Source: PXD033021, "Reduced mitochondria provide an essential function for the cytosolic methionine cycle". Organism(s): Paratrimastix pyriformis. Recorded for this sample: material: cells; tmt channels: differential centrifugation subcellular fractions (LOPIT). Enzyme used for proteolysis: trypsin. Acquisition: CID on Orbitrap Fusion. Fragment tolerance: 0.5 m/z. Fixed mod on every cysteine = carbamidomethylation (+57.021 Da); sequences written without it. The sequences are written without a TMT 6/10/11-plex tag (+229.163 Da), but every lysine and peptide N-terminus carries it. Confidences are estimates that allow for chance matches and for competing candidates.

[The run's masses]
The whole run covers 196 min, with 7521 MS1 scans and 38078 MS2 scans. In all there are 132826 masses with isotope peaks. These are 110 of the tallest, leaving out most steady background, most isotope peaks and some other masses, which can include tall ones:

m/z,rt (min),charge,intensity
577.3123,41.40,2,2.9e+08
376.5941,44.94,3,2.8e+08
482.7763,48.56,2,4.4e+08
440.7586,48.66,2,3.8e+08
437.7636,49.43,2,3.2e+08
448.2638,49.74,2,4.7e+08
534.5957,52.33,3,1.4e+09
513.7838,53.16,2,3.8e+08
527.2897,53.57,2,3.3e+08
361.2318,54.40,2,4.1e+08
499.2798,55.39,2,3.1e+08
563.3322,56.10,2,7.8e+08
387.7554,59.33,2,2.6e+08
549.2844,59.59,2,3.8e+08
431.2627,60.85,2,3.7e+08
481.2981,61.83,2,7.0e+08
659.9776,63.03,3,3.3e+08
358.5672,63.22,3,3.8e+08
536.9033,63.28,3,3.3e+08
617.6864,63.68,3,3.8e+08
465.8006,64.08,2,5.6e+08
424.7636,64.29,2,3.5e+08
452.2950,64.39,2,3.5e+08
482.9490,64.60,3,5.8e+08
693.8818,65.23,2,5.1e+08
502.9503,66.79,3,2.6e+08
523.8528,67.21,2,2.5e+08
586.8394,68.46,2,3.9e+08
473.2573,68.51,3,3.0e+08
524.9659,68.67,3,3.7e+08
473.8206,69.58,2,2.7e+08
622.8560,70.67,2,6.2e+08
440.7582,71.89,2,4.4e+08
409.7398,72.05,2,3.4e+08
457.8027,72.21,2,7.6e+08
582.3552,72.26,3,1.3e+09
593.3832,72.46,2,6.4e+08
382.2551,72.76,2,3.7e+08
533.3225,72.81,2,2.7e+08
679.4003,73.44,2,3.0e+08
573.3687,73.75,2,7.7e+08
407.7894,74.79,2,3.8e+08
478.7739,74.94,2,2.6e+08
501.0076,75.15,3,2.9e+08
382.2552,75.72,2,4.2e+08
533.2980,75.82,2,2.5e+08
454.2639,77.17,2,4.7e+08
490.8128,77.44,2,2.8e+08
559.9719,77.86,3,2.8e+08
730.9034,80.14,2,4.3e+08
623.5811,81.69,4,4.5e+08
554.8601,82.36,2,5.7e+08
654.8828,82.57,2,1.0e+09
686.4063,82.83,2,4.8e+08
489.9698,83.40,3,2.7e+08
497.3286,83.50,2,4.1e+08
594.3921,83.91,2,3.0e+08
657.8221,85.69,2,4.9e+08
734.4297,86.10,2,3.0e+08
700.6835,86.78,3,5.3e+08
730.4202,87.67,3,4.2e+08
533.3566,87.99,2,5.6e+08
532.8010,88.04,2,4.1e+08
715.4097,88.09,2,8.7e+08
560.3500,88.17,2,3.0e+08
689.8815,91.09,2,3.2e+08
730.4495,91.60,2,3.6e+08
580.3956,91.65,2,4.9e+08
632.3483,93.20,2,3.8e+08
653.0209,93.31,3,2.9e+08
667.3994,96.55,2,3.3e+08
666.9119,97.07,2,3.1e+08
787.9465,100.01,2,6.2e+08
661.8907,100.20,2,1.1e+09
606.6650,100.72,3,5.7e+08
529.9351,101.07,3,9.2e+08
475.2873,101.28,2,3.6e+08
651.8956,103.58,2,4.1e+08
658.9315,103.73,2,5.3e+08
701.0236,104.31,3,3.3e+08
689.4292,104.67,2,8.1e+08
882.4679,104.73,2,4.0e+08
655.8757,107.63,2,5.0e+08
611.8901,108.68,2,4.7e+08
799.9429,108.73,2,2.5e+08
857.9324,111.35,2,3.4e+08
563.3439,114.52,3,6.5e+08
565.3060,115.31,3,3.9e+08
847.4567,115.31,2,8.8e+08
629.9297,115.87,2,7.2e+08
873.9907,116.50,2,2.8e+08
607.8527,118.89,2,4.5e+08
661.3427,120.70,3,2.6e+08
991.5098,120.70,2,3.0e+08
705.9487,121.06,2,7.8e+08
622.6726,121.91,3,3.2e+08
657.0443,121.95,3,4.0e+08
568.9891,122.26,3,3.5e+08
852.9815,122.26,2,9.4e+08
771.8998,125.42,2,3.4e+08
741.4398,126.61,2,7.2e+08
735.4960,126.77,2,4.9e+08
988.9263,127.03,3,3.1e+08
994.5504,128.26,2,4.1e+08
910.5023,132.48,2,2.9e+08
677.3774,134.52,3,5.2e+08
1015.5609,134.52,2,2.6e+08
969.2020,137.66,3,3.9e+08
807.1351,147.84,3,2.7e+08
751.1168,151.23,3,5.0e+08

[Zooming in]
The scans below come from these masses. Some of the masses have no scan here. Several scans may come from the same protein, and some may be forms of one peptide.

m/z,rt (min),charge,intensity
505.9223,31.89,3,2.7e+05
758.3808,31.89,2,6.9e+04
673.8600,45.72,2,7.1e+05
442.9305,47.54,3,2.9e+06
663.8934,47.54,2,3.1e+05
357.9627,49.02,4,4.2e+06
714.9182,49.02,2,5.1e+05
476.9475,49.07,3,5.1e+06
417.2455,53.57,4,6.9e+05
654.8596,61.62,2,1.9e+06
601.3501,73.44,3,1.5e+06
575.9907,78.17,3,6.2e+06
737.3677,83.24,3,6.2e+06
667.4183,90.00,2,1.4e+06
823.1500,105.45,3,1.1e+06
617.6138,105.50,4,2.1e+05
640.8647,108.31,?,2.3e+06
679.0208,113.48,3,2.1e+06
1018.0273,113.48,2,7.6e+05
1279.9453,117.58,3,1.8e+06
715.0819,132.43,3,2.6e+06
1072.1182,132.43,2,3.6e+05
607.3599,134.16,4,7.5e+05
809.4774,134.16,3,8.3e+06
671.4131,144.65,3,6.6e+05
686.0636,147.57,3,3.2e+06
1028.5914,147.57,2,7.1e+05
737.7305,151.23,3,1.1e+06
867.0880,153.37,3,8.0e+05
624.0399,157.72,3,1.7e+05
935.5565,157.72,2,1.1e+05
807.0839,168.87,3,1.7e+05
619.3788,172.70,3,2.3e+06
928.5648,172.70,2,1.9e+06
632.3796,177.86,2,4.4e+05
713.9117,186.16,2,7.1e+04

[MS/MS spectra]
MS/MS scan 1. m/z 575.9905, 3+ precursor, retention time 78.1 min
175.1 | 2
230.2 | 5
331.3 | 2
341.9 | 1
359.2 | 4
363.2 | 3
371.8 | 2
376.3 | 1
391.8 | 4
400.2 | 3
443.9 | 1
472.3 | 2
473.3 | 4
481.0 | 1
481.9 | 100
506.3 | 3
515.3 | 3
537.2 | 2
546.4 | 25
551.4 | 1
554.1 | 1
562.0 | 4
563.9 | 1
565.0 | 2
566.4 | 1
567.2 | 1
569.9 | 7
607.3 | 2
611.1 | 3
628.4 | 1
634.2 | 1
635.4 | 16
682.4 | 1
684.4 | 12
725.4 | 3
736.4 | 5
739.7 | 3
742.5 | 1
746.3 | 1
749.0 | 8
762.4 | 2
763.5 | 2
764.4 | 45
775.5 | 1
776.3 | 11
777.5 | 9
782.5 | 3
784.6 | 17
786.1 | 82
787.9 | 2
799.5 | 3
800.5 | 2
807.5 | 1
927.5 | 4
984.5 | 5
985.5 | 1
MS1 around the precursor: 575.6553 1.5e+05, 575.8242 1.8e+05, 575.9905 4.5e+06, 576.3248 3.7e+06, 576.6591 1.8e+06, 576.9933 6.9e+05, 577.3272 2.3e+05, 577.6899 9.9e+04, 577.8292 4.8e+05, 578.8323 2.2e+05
Proposed peptide: EFEEYGPIKR
ID confidence: 99%
Protein: U1 small nuclear ribonucleoprotein 70 kDa (PAPYR_979, A0ABQ8UT90)
Fragment ions: 175.1: y1, 799.5: y5, 400.2: y5^2, 481.9: y6^2, 546.4: y7^2, 611.1: y8^2, 684.4: y9^2, 359.2: b1, 506.3: b2, 635.4: b3, 764.4: b4, 927.5: b5, 984.5: b6, 776.3: b9^2, 515.3: y2-NH3, 725.4: y4-NH3, 736.4: a4, 985.5: b6+i

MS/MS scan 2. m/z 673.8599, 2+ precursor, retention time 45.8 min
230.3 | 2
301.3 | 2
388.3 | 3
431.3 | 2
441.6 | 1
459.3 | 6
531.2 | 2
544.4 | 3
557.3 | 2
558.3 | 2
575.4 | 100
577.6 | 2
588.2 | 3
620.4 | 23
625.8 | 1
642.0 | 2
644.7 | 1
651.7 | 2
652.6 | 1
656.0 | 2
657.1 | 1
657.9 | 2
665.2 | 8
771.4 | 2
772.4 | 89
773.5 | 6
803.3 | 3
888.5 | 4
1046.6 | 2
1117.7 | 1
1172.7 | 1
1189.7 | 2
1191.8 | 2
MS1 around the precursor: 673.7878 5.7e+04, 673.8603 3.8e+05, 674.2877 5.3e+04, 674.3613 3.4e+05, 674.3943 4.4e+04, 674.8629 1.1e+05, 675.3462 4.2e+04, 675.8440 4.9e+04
Proposed peptide: ASAPTDPTTTR
ID confidence: 99%
Protein: Acyl-CoA thioesterase (PAPYR_5303, A0ABQ8ULH2)
Fragment ions: 575.4: y5, 888.5: y8, 1046.6: y10, 301.3: b1, 388.3: b2, 459.3: b3, 772.4: b6, 1172.7: b10, 557.3: y5-H2O, 431.3: a3

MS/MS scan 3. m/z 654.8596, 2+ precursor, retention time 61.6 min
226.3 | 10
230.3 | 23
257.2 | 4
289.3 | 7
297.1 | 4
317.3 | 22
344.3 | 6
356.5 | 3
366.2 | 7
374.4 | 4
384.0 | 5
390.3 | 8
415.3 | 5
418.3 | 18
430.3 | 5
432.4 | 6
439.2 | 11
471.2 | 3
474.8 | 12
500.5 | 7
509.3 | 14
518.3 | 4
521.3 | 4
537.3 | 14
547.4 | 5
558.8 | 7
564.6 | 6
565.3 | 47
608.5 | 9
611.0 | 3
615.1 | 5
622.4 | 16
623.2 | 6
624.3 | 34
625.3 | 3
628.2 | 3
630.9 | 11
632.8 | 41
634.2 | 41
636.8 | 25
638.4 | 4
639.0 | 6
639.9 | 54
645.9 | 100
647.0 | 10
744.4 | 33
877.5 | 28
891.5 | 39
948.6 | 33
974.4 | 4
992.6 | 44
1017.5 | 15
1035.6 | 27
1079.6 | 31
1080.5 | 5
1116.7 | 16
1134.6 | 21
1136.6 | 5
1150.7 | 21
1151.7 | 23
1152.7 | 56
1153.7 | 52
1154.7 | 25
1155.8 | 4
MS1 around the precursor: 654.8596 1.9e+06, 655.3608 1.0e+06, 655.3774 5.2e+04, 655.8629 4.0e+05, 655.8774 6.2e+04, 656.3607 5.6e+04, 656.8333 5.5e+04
Proposed peptide: STFSPQASVR
ID confidence: 99%
Protein: Ap4A phosphorylase II (PAPYR_3645, A0ABQ8URV1)
Fragment ions: 432.4: y4, 744.4: y7, 891.5: y8, 992.6: y9, 317.3: b1, 418.3: b2, 565.3: b3, 877.5: b6, 948.6: b7, 1035.6: b8, 1134.6: b9, 257.2: y2-NH3, 344.3: y3-NH3, 415.3: y4-NH3, 547.4: b3-H2O, 1116.7: b9-H2O, 289.3: a1, 390.3: a2, 537.3: a3, 645.9: parent-H2O^2

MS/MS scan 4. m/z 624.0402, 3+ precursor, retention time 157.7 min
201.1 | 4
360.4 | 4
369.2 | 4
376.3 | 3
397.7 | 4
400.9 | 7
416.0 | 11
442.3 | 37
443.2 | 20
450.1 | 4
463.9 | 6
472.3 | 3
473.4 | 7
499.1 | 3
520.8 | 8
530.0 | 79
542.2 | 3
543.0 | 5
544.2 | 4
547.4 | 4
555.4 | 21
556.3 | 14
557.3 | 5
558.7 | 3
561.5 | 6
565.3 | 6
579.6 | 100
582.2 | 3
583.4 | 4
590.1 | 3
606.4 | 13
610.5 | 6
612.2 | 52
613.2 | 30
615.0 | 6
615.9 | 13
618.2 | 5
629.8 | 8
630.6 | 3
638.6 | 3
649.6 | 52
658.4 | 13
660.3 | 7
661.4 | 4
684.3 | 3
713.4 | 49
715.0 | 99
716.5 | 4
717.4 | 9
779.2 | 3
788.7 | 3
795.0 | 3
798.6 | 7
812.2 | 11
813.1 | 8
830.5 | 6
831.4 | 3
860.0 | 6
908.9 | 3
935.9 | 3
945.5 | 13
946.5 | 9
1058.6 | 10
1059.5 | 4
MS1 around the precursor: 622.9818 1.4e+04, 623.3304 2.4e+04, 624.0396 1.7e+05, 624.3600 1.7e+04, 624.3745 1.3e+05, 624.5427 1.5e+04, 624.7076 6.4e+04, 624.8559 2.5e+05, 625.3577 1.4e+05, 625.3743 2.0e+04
Proposed peptide: MSLVGIDLVTGLPVAR
ID confidence: 99%
Protein: F-box domain-containing protein (PAPYR_8892, A0ABQ8UDV2)
Fragment ions: 442.3: y4, 555.4: y5, 612.2: y6, 713.4: y7, 660.3: b4, 717.4: b5, 830.5: b6, 416.0: b6^2, 945.5: b7, 1058.6: b8, 530.0: b8^2, 579.6: b9^2, 629.8: b10^2, 658.4: b11^2, 715.0: b12^2, 649.6: b11-H2O^2, 661.4: b4+i, 831.4: b6+i, 946.5: b7+i, 1059.5: b8+i

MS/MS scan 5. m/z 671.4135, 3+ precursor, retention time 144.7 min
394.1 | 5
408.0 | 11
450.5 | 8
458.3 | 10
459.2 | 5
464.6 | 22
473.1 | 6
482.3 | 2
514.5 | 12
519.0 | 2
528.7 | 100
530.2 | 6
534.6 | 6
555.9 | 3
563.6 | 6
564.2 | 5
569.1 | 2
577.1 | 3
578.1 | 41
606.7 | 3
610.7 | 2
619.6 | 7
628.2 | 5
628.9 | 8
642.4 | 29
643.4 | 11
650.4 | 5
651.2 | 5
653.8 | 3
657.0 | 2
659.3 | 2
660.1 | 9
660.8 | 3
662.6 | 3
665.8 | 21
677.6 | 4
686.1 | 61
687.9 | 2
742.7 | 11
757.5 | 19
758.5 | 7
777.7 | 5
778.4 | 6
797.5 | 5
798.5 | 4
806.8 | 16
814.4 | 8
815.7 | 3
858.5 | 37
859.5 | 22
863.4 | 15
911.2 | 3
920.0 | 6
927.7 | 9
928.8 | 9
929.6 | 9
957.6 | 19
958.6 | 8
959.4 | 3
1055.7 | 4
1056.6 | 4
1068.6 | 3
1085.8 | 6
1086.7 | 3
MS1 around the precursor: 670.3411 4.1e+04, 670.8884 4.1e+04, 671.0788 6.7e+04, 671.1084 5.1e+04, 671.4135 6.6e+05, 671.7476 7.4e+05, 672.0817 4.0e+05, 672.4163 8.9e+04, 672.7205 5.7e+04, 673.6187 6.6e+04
Proposed peptide: RIPAFLQVTDIAGLIR
ID confidence: 99%
Protein: Obg-like ATPase 1 (PAPYR_10130, A0ABQ8U9G6)
Fragment ions: 458.3: y4, 642.4: y6, 858.5: y8, 957.6: y9, 408.0: b5^2, 927.7: b6, 464.6: b6^2, 1055.7: b7, 528.7: b7^2, 578.1: b8^2, 686.1: b10^2, 742.7: b11^2, 806.8: b13^2, 863.4: b14^2, 482.3: b2-NH3, 757.5: y7 or y14^2, 665.8: parent-H2O^3, 643.4: y6+i, 859.5: y8+i, 958.6: y9+i

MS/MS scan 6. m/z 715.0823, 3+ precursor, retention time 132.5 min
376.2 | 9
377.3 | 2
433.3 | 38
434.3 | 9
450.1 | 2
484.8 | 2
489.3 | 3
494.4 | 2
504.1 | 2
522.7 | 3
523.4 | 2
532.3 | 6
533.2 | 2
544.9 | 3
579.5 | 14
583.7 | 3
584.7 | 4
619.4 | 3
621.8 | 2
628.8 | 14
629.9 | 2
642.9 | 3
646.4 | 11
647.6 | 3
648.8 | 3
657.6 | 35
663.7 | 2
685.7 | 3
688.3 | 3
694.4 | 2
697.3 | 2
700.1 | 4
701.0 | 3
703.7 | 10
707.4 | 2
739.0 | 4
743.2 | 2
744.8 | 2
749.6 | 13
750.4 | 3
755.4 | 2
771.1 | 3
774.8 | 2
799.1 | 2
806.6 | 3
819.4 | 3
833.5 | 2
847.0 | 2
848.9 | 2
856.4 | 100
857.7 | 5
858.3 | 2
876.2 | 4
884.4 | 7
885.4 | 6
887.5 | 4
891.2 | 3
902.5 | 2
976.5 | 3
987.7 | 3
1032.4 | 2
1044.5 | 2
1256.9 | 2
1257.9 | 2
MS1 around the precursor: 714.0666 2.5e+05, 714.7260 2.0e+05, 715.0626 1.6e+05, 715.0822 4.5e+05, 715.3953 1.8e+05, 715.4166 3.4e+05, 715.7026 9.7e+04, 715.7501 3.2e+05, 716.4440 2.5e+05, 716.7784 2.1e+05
Proposed peptide: PSNNLTMGIVGLANVGK
ID confidence: 99%
Protein: Obg-like ATPase 1 (PAPYR_10130, A0ABQ8U9G6)
Fragment ions: 376.2: y1, 433.3: y2, 532.3: y3, 646.4: y4, 887.5: y7, 755.4: b5, 1044.5: b8, 579.5: b9^2, 628.8: b10^2, 657.6: b11^2, 749.6: b13^2, 884.4: b16^2, 856.4: b6 or b15^2, 377.3: y1+i, 434.3: y2+i, 533.2: y3+i, 647.6: y4+i

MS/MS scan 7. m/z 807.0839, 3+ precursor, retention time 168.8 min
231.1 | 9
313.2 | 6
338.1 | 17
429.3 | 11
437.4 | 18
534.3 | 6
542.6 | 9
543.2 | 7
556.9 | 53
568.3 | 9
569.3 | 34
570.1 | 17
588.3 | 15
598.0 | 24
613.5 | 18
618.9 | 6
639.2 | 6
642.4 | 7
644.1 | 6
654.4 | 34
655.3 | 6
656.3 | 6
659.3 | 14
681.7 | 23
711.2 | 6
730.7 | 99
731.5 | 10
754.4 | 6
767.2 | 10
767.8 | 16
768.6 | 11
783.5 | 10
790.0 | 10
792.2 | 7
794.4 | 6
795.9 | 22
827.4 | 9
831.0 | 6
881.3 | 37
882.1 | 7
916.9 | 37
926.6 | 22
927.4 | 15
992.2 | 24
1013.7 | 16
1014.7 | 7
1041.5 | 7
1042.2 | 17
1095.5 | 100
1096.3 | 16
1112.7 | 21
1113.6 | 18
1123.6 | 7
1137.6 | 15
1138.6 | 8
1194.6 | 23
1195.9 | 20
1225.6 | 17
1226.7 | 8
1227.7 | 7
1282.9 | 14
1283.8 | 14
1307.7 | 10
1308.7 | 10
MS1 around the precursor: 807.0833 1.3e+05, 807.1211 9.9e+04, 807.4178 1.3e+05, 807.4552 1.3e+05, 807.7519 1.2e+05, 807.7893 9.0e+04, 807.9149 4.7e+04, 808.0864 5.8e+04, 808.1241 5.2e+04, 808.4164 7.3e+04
Proposed peptide: LFFFDNVLGPDASQAMVYR
ID confidence: 99%
Protein: Kinesin heavy chain (PAPYR_5953, A0ABQ8UG90)
Fragment ions: 338.1: y2, 437.4: y3, 568.3: y4, 1137.6: y10, 569.3: y10^2, 1194.6: y11, 598.0: y11^2, 1307.7: y12, 654.4: y12^2, 1013.7: b6, 1112.7: b7, 556.9: b7^2, 1225.6: b8, 1282.9: b9, 783.5: b12^2, 827.4: b13^2, 926.6: b15^2, 992.2: b16^2, 1041.5: b17^2, 1095.5: b7-NH3, 681.7: b10-H2O^2, 1014.7: b6+i, 1096.3: b7-NH3+i, 1113.6: b7+i, 1138.6: y10+i, 1226.7: b8+i, 1308.7: y12+i

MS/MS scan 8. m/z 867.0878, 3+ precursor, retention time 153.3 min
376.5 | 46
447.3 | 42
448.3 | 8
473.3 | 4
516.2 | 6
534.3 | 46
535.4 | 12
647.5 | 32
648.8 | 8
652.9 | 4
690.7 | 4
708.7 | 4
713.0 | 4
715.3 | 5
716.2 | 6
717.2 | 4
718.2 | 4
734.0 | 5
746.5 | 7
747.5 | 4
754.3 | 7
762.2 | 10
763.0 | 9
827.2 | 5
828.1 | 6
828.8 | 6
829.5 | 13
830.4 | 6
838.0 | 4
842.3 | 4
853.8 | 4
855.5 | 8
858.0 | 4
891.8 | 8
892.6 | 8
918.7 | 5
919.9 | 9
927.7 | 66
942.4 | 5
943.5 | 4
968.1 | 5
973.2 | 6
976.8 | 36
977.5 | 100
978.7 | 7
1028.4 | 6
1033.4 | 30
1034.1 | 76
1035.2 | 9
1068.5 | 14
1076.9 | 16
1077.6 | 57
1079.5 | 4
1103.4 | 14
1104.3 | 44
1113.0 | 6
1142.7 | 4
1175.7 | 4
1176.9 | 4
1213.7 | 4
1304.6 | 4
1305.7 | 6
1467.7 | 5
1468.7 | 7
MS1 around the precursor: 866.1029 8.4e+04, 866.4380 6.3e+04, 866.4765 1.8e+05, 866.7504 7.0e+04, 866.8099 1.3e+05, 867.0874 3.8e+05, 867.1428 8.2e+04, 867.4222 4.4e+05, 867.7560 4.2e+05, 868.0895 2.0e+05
Proposed peptide: CCYDSLFEYGEEAVLSAK
ID confidence: 99%
Protein: Glycerol dehydrogenase (PAPYR_6299, A0ABQ8UFL2)
Fragment ions: 376.5: y1, 447.3: y2, 534.3: y3, 647.5: y4, 746.5: y5, 648.8: y10^2, 713.0: y11^2, 1028.4: b6, 1175.7: b7, 1304.6: b8, 1467.7: b9, 927.7: b13^2, 976.8: b14^2, 1033.4: b15^2, 1076.9: b16^2, 1103.4: b17-H2O^2, 1068.5: b16-H2O^2 or b16-NH3^2, 448.3: y2+i, 535.4: y3+i, 747.5: y5+i

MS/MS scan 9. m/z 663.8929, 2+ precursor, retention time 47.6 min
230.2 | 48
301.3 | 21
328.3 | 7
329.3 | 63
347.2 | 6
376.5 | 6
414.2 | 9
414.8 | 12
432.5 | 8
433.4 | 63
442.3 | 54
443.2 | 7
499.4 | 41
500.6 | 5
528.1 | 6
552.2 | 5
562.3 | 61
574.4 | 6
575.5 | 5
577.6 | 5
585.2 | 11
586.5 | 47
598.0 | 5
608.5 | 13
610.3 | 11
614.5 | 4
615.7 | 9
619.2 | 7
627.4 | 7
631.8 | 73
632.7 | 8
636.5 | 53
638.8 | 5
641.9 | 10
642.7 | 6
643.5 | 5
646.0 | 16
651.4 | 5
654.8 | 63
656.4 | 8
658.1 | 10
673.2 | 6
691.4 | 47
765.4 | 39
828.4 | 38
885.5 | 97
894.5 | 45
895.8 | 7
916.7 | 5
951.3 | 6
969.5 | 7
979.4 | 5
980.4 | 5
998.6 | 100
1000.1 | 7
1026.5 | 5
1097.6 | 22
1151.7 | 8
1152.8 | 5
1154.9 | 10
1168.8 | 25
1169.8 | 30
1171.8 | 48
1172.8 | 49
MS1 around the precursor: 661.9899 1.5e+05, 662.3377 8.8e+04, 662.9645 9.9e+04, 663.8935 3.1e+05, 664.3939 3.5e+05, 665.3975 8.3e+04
Proposed peptide: VIGHEEGK
ID confidence: 99%
Protein: DNA ligase (PAPYR_9787, A0ABQ8U7K5)
Fragment ions: 376.5: y1, 433.4: y2, 562.3: y3, 691.4: y4, 828.4: y5, 414.8: y5^2, 885.5: y6, 998.6: y7, 329.3: b1, 442.3: b2, 499.4: b3, 636.5: b4, 765.4: b5, 894.5: b6, 301.3: a1, 608.5: a4, 654.8: parent-H2O^2, 443.2: b2+i

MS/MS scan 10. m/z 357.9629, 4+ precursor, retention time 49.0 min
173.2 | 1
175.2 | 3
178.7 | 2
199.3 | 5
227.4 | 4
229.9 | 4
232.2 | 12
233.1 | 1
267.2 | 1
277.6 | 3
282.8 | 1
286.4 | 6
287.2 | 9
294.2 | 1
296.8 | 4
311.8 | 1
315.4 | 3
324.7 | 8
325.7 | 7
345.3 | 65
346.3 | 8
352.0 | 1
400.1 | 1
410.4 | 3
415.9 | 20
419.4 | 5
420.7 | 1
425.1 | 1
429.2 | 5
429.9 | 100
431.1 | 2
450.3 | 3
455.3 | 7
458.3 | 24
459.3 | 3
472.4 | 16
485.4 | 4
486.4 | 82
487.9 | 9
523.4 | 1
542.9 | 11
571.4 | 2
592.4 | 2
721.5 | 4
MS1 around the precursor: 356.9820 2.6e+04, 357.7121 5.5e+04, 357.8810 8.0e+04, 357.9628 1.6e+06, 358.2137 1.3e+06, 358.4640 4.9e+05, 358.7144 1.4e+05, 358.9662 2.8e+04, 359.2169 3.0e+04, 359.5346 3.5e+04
Proposed peptide: GPAHEHILLGR
ID confidence: 99%
Protein: Obg-like ATPase 1 (PAPYR_10130, A0ABQ8U9G6)
Fragment ions: 175.2: y1, 232.2: y2, 345.3: y3, 458.3: y4, 571.4: y5, 286.4: y5^2, 419.4: y7^2, 487.9: y8^2, 287.2: b1, 455.3: b3, 296.8: b4^2, 721.5: b5, 429.9: b6^2, 486.4: b7^2, 324.7: b7^3, 542.9: b8^2, 410.4: y7-H2O^2, 459.3: y4+i

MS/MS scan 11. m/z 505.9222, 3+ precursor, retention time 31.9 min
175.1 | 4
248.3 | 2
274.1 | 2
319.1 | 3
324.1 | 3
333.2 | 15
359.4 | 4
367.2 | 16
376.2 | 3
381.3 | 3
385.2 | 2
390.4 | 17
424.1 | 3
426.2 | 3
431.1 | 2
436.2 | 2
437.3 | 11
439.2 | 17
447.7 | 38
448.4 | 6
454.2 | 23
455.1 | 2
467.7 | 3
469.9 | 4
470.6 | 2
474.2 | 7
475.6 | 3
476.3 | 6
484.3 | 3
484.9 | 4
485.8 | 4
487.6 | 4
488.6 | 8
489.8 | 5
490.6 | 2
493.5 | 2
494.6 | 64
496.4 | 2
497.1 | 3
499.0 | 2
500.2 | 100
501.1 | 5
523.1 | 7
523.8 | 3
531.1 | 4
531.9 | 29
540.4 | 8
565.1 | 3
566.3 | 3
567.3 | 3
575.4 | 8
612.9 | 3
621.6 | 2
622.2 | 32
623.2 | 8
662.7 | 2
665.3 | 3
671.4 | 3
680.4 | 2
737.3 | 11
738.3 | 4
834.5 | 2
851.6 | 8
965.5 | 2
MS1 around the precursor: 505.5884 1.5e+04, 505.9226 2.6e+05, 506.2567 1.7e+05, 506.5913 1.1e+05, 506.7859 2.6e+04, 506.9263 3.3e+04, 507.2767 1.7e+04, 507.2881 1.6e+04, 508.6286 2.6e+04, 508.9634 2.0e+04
Proposed peptide: HSPNNDGQYVR
ID confidence: 99%
Protein: Uncharacterized protein (PAPYR_7023, A0ABQ8UE56)
Fragment ions: 175.1: y1, 274.1: y2, 437.3: y3, 737.3: y6, 531.9: y9^2, 575.4: y10^2, 367.2: b1, 454.2: b2, 665.3: b4, 333.2: b4^2, 390.4: b5^2, 447.7: b6^2, 476.3: b7^2, 540.4: b8^2, 671.4: b10^2, 439.2: b6-NH3^2 or b6-H2O^2, 622.2: y5 or b9^2, 500.2: parent-H2O^3, 455.1: b2+i, 738.3: y6+i

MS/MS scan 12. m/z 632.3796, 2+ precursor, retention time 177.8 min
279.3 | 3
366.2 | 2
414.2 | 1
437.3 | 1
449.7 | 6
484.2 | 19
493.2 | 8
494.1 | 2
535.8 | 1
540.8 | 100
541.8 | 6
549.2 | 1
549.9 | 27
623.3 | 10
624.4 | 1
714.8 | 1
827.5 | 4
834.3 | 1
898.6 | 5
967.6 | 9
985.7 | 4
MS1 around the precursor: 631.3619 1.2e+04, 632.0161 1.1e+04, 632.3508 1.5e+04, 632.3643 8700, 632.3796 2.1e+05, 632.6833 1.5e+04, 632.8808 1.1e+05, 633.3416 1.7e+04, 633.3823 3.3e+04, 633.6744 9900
Proposed peptide: VNIGTLASLF
ID confidence: 90%
Protein: Glycerol dehydrogenase (PAPYR_6299, A0ABQ8UFL2)
Fragment ions: 279.3: y2, 366.2: y3, 437.3: y4, 827.5: b6, 898.6: b7, 985.7: b8, 967.6: b8-H2O, 623.3: parent-H2O^2

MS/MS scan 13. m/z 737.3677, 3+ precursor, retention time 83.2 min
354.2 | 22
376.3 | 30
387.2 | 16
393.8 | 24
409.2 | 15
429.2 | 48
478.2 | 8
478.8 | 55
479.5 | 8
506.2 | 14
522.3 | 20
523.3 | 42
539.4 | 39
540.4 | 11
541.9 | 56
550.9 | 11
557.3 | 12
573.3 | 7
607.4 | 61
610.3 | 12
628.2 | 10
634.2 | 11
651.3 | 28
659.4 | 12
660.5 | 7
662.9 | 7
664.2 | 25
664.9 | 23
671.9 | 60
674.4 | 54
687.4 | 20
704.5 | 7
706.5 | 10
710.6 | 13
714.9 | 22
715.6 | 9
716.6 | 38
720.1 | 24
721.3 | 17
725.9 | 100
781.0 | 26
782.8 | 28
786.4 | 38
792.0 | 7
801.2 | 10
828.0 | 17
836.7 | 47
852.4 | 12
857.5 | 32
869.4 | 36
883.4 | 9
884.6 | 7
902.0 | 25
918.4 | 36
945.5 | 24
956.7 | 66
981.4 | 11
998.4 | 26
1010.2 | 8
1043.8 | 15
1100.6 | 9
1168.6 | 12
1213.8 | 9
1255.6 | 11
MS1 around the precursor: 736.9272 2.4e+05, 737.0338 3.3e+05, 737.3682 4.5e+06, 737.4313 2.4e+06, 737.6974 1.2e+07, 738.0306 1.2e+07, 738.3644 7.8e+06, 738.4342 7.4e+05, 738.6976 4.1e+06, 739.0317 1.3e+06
Proposed peptide: QWDPNANSNATGDAYK
ID confidence: 99%
Protein: U1 small nuclear ribonucleoprotein 70 kDa (PAPYR_979, A0ABQ8UT90)
Fragment ions: 376.3: y1, 539.4: y2, 610.3: y3, 782.8: y5, 883.4: y6, 478.2: y7^2, 659.4: b3, 714.9: b11^2, 801.2: b13^2, 836.7: b14^2, 918.4: b15^2, 792.0: b13-H2O^2, 540.4: y2+i, 660.5: b3+i

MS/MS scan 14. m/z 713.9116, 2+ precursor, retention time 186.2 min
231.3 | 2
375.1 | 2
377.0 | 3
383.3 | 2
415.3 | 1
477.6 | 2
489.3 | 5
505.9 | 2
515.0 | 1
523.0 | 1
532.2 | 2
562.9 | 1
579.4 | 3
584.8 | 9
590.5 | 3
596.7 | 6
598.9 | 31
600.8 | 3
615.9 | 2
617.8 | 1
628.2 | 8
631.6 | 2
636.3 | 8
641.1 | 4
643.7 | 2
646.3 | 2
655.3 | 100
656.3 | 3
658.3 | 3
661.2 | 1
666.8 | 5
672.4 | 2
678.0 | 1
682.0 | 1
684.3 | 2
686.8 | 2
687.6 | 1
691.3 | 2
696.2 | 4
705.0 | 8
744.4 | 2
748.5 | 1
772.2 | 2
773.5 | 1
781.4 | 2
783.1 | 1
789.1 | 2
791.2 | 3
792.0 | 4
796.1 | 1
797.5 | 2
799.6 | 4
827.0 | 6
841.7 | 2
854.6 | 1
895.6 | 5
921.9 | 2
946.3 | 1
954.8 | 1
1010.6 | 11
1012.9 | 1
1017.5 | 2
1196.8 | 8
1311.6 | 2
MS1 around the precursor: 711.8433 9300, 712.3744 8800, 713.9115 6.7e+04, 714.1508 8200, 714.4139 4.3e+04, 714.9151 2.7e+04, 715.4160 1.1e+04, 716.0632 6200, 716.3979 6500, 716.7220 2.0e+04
Proposed peptide: GLDLPAVDWIV
ID confidence: 90%
Protein: ATP-dependent RNA helicase (PAPYR_5797, A0ABQ8UGN2)
Fragment ions: 231.3: y2, 532.2: y4, 799.6: y7, 628.2: b4, 895.6: b7, 1010.6: b8, 1196.8: b9, 781.4: y7-H2O, 705.0: parent-H2O^2

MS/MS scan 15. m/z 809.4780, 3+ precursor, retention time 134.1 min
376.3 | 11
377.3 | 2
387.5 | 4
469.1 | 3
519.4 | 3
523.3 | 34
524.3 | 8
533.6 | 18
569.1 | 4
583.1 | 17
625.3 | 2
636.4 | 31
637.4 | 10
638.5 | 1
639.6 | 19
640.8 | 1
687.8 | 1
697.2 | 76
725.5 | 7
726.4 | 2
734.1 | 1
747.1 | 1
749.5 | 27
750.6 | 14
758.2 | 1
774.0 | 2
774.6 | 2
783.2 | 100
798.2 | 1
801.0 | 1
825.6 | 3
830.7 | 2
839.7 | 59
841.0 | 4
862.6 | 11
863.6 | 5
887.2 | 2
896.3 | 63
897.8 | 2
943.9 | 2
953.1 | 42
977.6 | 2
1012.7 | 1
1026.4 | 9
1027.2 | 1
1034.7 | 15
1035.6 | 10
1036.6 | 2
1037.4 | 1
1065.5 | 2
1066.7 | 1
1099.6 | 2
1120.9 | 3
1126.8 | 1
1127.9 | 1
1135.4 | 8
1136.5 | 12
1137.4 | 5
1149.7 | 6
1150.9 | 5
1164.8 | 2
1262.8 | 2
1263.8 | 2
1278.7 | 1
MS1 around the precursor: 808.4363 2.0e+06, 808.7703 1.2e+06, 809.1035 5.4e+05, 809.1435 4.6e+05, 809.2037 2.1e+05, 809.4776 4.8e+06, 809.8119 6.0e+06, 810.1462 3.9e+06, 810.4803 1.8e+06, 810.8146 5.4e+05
Proposed peptide: GKEYEVLDGDILLFK
ID confidence: 99%
Protein: Obg-like ATPase 1 (PAPYR_10130, A0ABQ8U9G6)
Fragment ions: 376.3: y1, 523.3: y2, 636.4: y3, 749.5: y4, 862.6: y5, 977.6: y6, 1034.7: y7, 1149.7: y8, 1262.8: y9, 387.5: b3^2, 533.6: b5^2, 583.1: b6^2, 639.6: b7^2, 697.2: b8^2, 725.5: b9^2, 783.2: b10^2, 839.7: b11^2, 896.3: b12^2, 1026.4: b14^2, 887.2: b12-H2O^2, 377.3: y1+i, 524.3: y2+i, 637.4: y3+i, 750.6: y4+i, 863.6: y5+i, 1035.6: y7+i, 1150.9: y8+i, 1263.8: y9+i

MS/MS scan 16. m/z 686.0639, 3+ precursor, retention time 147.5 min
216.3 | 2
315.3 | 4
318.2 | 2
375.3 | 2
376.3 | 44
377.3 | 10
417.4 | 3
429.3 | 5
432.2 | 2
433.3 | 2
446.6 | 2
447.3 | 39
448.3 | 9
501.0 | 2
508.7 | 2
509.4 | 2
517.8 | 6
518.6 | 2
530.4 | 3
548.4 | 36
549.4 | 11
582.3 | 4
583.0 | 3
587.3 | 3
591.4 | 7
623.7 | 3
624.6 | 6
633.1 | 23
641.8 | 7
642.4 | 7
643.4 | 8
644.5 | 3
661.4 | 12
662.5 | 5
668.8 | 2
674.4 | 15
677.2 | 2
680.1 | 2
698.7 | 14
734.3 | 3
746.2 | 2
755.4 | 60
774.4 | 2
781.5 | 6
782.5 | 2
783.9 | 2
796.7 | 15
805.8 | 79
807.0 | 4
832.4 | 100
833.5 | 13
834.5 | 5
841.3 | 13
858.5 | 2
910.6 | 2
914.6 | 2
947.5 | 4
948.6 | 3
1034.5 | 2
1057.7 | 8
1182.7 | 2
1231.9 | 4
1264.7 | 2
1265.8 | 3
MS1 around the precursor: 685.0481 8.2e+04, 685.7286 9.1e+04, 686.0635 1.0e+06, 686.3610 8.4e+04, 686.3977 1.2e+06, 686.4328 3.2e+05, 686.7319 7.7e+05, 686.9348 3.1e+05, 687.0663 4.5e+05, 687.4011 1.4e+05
Proposed peptide: EVEFVNSFTLLTAK
ID confidence: 99%
Protein: Obg-like ATPase 1 (PAPYR_10130, A0ABQ8U9G6)
Fragment ions: 376.3: y1, 447.3: y2, 548.4: y3, 661.4: y4, 774.4: y5, 587.3: b3, 734.3: b4, 947.5: b6, 1034.5: b7, 517.8: b7^2, 591.4: b8^2, 641.8: b9^2, 698.7: b10^2, 755.4: b11^2, 805.8: b12^2, 429.3: y2-H2O, 530.4: y3-H2O, 643.4: y4-H2O, 582.3: b8-H2O^2, 633.1: b9-H2O^2, 796.7: b12-H2O^2, 832.4: b13-H2O^2, 841.3: b13^2 or y13-NH3^2, 377.3: y1+i, 448.3: y2+i, 549.4: y3+i, 662.5: y4+i

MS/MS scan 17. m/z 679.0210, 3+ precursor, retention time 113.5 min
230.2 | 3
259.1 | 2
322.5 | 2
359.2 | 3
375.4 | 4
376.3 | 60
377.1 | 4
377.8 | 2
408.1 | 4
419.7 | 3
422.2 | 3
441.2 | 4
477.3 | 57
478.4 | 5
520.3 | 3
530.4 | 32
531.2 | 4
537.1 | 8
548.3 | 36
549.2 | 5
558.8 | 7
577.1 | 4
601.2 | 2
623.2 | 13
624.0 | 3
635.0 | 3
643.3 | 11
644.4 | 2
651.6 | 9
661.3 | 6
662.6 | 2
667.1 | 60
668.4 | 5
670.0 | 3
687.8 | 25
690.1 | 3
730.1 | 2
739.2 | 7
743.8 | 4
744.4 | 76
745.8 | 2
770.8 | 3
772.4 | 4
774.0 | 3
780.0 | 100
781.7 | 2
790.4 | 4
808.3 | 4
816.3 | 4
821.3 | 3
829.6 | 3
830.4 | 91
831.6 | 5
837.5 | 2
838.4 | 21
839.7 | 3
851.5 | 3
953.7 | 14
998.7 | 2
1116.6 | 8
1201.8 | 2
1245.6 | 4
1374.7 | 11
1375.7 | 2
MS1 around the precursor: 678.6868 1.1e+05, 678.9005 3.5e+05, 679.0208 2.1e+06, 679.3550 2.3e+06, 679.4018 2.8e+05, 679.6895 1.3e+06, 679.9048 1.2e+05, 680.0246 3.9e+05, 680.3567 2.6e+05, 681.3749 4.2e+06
Proposed peptide: M[Oxidation]GSFAVDYEEIATK
ID confidence: 99%
Protein: Emp24/gp25L/p24 family protein (PAPYR_7325, A0ABQ8UFQ6)
Fragment ions: 376.3: y1, 477.3: y2, 548.3: y3, 661.3: y4, 790.4: y5, 668.4: b4, 739.2: b5, 838.4: b6, 953.7: b7, 1116.6: b8, 558.8: b8^2, 1245.6: b9, 623.2: b9^2, 1374.7: b10, 687.8: b10^2, 744.4: b11^2, 780.0: b12^2, 530.4: y3-H2O, 643.3: y4-H2O, 772.4: y5-H2O, 478.4: y2+i, 531.2: y3-H2O+i, 549.2: y3+i, 1375.7: b10+i

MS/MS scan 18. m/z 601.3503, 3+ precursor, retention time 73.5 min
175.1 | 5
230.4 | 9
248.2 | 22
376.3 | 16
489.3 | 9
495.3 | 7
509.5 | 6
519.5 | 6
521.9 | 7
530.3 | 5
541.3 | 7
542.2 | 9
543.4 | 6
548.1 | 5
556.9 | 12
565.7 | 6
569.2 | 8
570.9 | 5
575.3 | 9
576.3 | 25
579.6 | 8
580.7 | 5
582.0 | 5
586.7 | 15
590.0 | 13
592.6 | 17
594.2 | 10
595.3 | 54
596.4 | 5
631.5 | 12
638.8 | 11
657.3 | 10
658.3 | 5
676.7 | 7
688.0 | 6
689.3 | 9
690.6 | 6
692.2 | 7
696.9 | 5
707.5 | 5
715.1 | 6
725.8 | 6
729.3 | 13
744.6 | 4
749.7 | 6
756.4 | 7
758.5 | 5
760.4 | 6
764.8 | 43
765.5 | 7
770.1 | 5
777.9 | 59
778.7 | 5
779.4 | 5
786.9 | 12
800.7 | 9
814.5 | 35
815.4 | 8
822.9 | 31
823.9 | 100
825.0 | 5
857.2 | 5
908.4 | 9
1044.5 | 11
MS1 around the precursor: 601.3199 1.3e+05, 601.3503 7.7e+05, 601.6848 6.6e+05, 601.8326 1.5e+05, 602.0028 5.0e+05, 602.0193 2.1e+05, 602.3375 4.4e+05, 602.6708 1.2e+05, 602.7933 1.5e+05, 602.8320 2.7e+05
Proposed peptide: unknown

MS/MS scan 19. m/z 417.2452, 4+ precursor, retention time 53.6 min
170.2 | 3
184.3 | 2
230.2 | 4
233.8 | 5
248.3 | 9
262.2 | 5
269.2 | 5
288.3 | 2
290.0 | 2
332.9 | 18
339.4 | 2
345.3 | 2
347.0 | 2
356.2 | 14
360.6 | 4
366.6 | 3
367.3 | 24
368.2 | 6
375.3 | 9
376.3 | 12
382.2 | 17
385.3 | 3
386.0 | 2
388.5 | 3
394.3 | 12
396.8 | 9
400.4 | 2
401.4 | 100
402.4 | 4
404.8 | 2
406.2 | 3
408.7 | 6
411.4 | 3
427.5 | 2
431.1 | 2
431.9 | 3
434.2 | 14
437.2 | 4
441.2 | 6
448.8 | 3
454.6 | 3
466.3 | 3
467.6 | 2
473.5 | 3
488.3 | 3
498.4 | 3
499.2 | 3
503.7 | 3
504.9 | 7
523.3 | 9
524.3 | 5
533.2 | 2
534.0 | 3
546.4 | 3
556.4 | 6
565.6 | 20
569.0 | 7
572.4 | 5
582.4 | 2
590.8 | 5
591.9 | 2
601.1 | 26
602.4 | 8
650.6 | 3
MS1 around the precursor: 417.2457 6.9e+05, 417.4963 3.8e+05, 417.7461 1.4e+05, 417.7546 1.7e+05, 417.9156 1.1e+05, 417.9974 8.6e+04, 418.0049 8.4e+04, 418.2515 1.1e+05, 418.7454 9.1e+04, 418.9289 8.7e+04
Proposed peptide: no peptide assigned

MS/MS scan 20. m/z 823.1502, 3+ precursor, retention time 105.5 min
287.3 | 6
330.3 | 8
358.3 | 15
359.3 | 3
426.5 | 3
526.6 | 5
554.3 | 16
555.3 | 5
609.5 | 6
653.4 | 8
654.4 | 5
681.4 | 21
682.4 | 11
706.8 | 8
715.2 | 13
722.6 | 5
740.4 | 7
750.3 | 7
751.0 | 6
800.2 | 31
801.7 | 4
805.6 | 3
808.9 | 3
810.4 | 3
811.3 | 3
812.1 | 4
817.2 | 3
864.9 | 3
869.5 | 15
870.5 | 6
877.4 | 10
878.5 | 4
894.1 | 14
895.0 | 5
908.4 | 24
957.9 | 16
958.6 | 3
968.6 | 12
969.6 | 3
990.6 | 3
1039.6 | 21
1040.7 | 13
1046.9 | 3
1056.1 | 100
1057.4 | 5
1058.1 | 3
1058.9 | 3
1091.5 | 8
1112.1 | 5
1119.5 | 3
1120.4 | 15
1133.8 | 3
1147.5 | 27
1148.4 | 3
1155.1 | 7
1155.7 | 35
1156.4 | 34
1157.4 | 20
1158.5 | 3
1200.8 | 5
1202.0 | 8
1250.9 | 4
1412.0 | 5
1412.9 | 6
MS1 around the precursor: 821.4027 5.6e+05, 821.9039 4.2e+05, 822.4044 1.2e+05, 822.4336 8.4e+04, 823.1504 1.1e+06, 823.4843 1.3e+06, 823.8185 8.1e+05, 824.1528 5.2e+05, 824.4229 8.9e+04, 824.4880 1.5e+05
Proposed peptide: GAPVVSEVAPNPLIGRPPVAAAR
ID confidence: 99%
Protein: Viral a-type inclusion protein (PAPYR_11921, A0ABQ8U2U8)
Fragment ions: 681.4: y7, 609.5: y12^2, 715.2: y14^2, 800.2: y16^2, 908.4: y18^2, 957.9: y19^2, 1091.5: y22^2, 287.3: b1, 358.3: b2, 554.3: b4, 653.4: b5, 740.4: b6, 869.5: b7, 968.6: b8, 1039.6: b9, 894.1: b16^2, 1147.5: b22^2, 877.4: y9-NH3, 990.6: y10-NH3, 330.3: a2, 359.3: b2+i, 555.3: b4+i, 654.4: b5+i, 682.4: y7+i, 870.5: b7+i, 878.5: y9-NH3+i, 969.6: b8+i

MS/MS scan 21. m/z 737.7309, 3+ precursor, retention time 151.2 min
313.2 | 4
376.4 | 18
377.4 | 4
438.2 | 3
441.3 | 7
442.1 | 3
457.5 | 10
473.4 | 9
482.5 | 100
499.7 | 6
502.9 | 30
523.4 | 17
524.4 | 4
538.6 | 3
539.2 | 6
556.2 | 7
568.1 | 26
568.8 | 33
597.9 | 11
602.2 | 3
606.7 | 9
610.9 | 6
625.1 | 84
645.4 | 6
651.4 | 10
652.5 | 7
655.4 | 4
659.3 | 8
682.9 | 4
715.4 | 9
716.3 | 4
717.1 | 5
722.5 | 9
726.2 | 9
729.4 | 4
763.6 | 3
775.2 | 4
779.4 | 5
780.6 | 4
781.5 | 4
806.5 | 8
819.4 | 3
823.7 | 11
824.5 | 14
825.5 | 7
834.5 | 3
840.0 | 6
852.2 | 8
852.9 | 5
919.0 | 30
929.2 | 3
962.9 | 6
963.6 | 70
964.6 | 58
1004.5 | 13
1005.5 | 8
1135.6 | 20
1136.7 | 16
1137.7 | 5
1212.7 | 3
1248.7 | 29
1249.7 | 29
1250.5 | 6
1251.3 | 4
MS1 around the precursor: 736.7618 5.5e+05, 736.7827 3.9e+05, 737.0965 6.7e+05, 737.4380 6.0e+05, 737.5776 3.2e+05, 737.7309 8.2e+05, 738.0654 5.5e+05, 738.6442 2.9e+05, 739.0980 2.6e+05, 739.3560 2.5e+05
Proposed peptide: MGALLCEMIPSGAQFK
ID confidence: 99%
Protein: DNA ligase (PAPYR_9787, A0ABQ8U7K5)
Fragment ions: 376.4: y1, 523.4: y2, 651.4: y3, 722.5: y4, 779.4: y5, 963.6: y7, 482.5: y7^2, 715.4: b5, 1004.5: b7, 502.9: b7^2, 1135.6: b8, 568.1: b8^2, 1248.7: b9, 625.1: b9^2, 919.0: b15^2, 377.4: y1+i, 524.4: y2+i, 716.3: b5+i, 1005.5: b7+i, 1136.7: b8+i

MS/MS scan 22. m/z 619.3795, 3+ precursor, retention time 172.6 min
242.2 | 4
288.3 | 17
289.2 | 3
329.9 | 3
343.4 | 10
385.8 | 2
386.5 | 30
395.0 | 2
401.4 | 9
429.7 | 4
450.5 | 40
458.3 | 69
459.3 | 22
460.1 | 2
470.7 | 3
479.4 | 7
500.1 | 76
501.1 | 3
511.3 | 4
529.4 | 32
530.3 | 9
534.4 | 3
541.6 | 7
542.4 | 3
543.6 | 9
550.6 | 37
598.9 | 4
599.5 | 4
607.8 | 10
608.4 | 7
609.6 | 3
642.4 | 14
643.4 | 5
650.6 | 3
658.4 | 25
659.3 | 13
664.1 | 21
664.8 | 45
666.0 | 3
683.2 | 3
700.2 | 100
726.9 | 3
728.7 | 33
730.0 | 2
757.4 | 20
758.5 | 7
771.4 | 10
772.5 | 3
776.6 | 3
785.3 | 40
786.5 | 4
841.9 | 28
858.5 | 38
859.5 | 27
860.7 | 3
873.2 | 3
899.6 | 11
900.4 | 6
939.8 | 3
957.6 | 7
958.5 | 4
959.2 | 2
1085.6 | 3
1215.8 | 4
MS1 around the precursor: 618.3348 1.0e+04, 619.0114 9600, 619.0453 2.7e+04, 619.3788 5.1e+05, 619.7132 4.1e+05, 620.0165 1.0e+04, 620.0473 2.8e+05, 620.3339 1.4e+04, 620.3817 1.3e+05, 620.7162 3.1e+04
Relative to scan 5, this peptide measures about 156.10 Da lighter. The peaks in common include that scan's y4, y6, y8 and y9. Moved by the same mass, divided by the ion's charge: that scan's b6 to 771.4 (b5 here), b6^2 to 386.5 (b5^2 here), b7 to 899.6 (b6 here), b7^2 to 450.5 (b6^2 here), b8^2 to 500.1 (b7^2 here).
Proposed peptide: IPAFLQVTDIAGLIR
ID confidence: 99%
Protein: Obg-like ATPase 1 (PAPYR_10130, A0ABQ8U9G6)
Fragment ions: 288.3: y2, 401.4: y3, 458.3: y4, 529.4: y5, 642.4: y6, 858.5: y8, 429.7: y8^2, 957.6: y9, 479.4: y9^2, 1085.6: y10, 543.6: y10^2, 343.4: b1, 658.4: b4, 771.4: b5, 386.5: b5^2, 899.6: b6, 450.5: b6^2, 500.1: b7^2, 550.6: b8^2, 607.8: b9^2, 664.8: b10^2, 700.2: b11^2, 728.7: b12^2, 785.3: b13^2, 841.9: b14^2, 598.9: b9-H2O^2, 757.4: y7 or y14^2, 459.3: y4+i, 530.3: y5+i, 643.4: y6+i, 659.3: b4+i, 772.5: b5+i, 859.5: y8+i, 900.4: b6+i, 958.5: y9+i

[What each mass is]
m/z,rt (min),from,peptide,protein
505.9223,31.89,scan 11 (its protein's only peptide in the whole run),HSPNNDGQYVR,Uncharacterized protein (A0ABQ8UE56) (rests on one peptide)
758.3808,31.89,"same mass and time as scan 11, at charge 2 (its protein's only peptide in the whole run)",HSPNNDGQYVR,Uncharacterized protein (A0ABQ8UE56) (rests on one peptide)
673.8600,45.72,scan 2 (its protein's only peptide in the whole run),ASAPTDPTTTR,Acyl-CoA thioesterase (A0ABQ8ULH2) (rests on one peptide)
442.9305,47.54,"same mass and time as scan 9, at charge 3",VIGHEEGK,DNA ligase (A0ABQ8U7K5)
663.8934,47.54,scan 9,VIGHEEGK,DNA ligase (A0ABQ8U7K5)
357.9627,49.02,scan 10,GPAHEHILLGR,Obg-like ATPase 1 (A0ABQ8U9G6)
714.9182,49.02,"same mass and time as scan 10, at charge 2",GPAHEHILLGR,Obg-like ATPase 1 (A0ABQ8U9G6)
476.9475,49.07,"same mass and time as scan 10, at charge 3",GPAHEHILLGR,Obg-like ATPase 1 (A0ABQ8U9G6)
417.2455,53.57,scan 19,unlabelled,-
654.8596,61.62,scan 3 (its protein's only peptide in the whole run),STFSPQASVR,Ap4A phosphorylase II (A0ABQ8URV1) (rests on one peptide)
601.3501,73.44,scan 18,unlabelled,-
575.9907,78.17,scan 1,EFEEYGPIKR,U1 small nuclear ribonucleoprotein 70 kDa (A0ABQ8UT90)
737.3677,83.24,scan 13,QWDPNANSNATGDAYK,U1 small nuclear ribonucleoprotein 70 kDa (A0ABQ8UT90)
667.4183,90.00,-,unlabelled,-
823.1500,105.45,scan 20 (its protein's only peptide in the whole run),GAPVVSEVAPNPLIGRPPVAAAR,Viral a-type inclusion protein (A0ABQ8U2U8) (rests on one peptide)
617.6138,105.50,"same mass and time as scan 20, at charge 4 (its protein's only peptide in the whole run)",GAPVVSEVAPNPLIGRPPVAAAR,Viral a-type inclusion protein (A0ABQ8U2U8) (rests on one peptide)
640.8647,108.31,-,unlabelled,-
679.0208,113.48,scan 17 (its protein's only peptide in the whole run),M[Oxidation]GSFAVDYEEIATK,Emp24/gp25L/p24 family protein (A0ABQ8UFQ6) (rests on one peptide)
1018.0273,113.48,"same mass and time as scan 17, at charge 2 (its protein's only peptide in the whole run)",M[Oxidation]GSFAVDYEEIATK,Emp24/gp25L/p24 family protein (A0ABQ8UFQ6) (rests on one peptide)
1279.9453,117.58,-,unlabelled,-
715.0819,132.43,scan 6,PSNNLTMGIVGLANVGK,Obg-like ATPase 1 (A0ABQ8U9G6)
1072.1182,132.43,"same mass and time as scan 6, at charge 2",PSNNLTMGIVGLANVGK,Obg-like ATPase 1 (A0ABQ8U9G6)
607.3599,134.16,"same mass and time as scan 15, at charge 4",GKEYEVLDGDILLFK,Obg-like ATPase 1 (A0ABQ8U9G6)
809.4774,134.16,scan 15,GKEYEVLDGDILLFK,Obg-like ATPase 1 (A0ABQ8U9G6)
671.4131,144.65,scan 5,RIPAFLQVTDIAGLIR,Obg-like ATPase 1 (A0ABQ8U9G6)
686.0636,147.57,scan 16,EVEFVNSFTLLTAK,Obg-like ATPase 1 (A0ABQ8U9G6)
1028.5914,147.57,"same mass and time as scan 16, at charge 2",EVEFVNSFTLLTAK,Obg-like ATPase 1 (A0ABQ8U9G6)
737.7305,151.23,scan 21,MGALLCEMIPSGAQFK,DNA ligase (A0ABQ8U7K5)
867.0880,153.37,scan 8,CCYDSLFEYGEEAVLSAK,Glycerol dehydrogenase (A0ABQ8UFL2)
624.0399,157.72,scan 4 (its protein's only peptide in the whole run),MSLVGIDLVTGLPVAR,F-box domain-containing protein (A0ABQ8UDV2) (rests on one peptide)
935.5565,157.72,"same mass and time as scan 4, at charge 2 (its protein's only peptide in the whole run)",MSLVGIDLVTGLPVAR,F-box domain-containing protein (A0ABQ8UDV2) (rests on one peptide)
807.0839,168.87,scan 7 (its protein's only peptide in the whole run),LFFFDNVLGPDASQAMVYR,Kinesin heavy chain (A0ABQ8UG90) (rests on one peptide)
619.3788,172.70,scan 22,IPAFLQVTDIAGLIR,Obg-like ATPase 1 (A0ABQ8U9G6)
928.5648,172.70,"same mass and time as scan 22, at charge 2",IPAFLQVTDIAGLIR,Obg-like ATPase 1 (A0ABQ8U9G6)
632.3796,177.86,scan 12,VNIGTLASLF,Glycerol dehydrogenase (A0ABQ8UFL2)
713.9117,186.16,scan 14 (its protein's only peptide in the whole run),GLDLPAVDWIV,ATP-dependent RNA helicase (A0ABQ8UGN2) (rests on one peptide)

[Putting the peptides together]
- Scans 1 and 13: 2 peptides of U1 small nuclear ribonucleoprotein 70 kDa (PAPYR_979, A0ABQ8UT90). These scans cover residues 86-101 and 120-129 of its 241 residues.
- Scans 5, 6, 10, 15, 16 and 22: 6 peptides of Obg-like ATPase 1 (PAPYR_10130, A0ABQ8U9G6). These scans cover residues 26-53, 101-116, 226-239 and 389-403 of its 413 residues.
- Scans 8 and 12: 2 peptides of Glycerol dehydrogenase (PAPYR_6299, A0ABQ8UFL2). These scans cover residues 212-229 and 282-291 of its 374 residues.
- Scans 9 and 21: 2 peptides of DNA ligase (PAPYR_9787, A0ABQ8U7K5). These scans cover residues 263-270 and 277-292 of its 336 residues.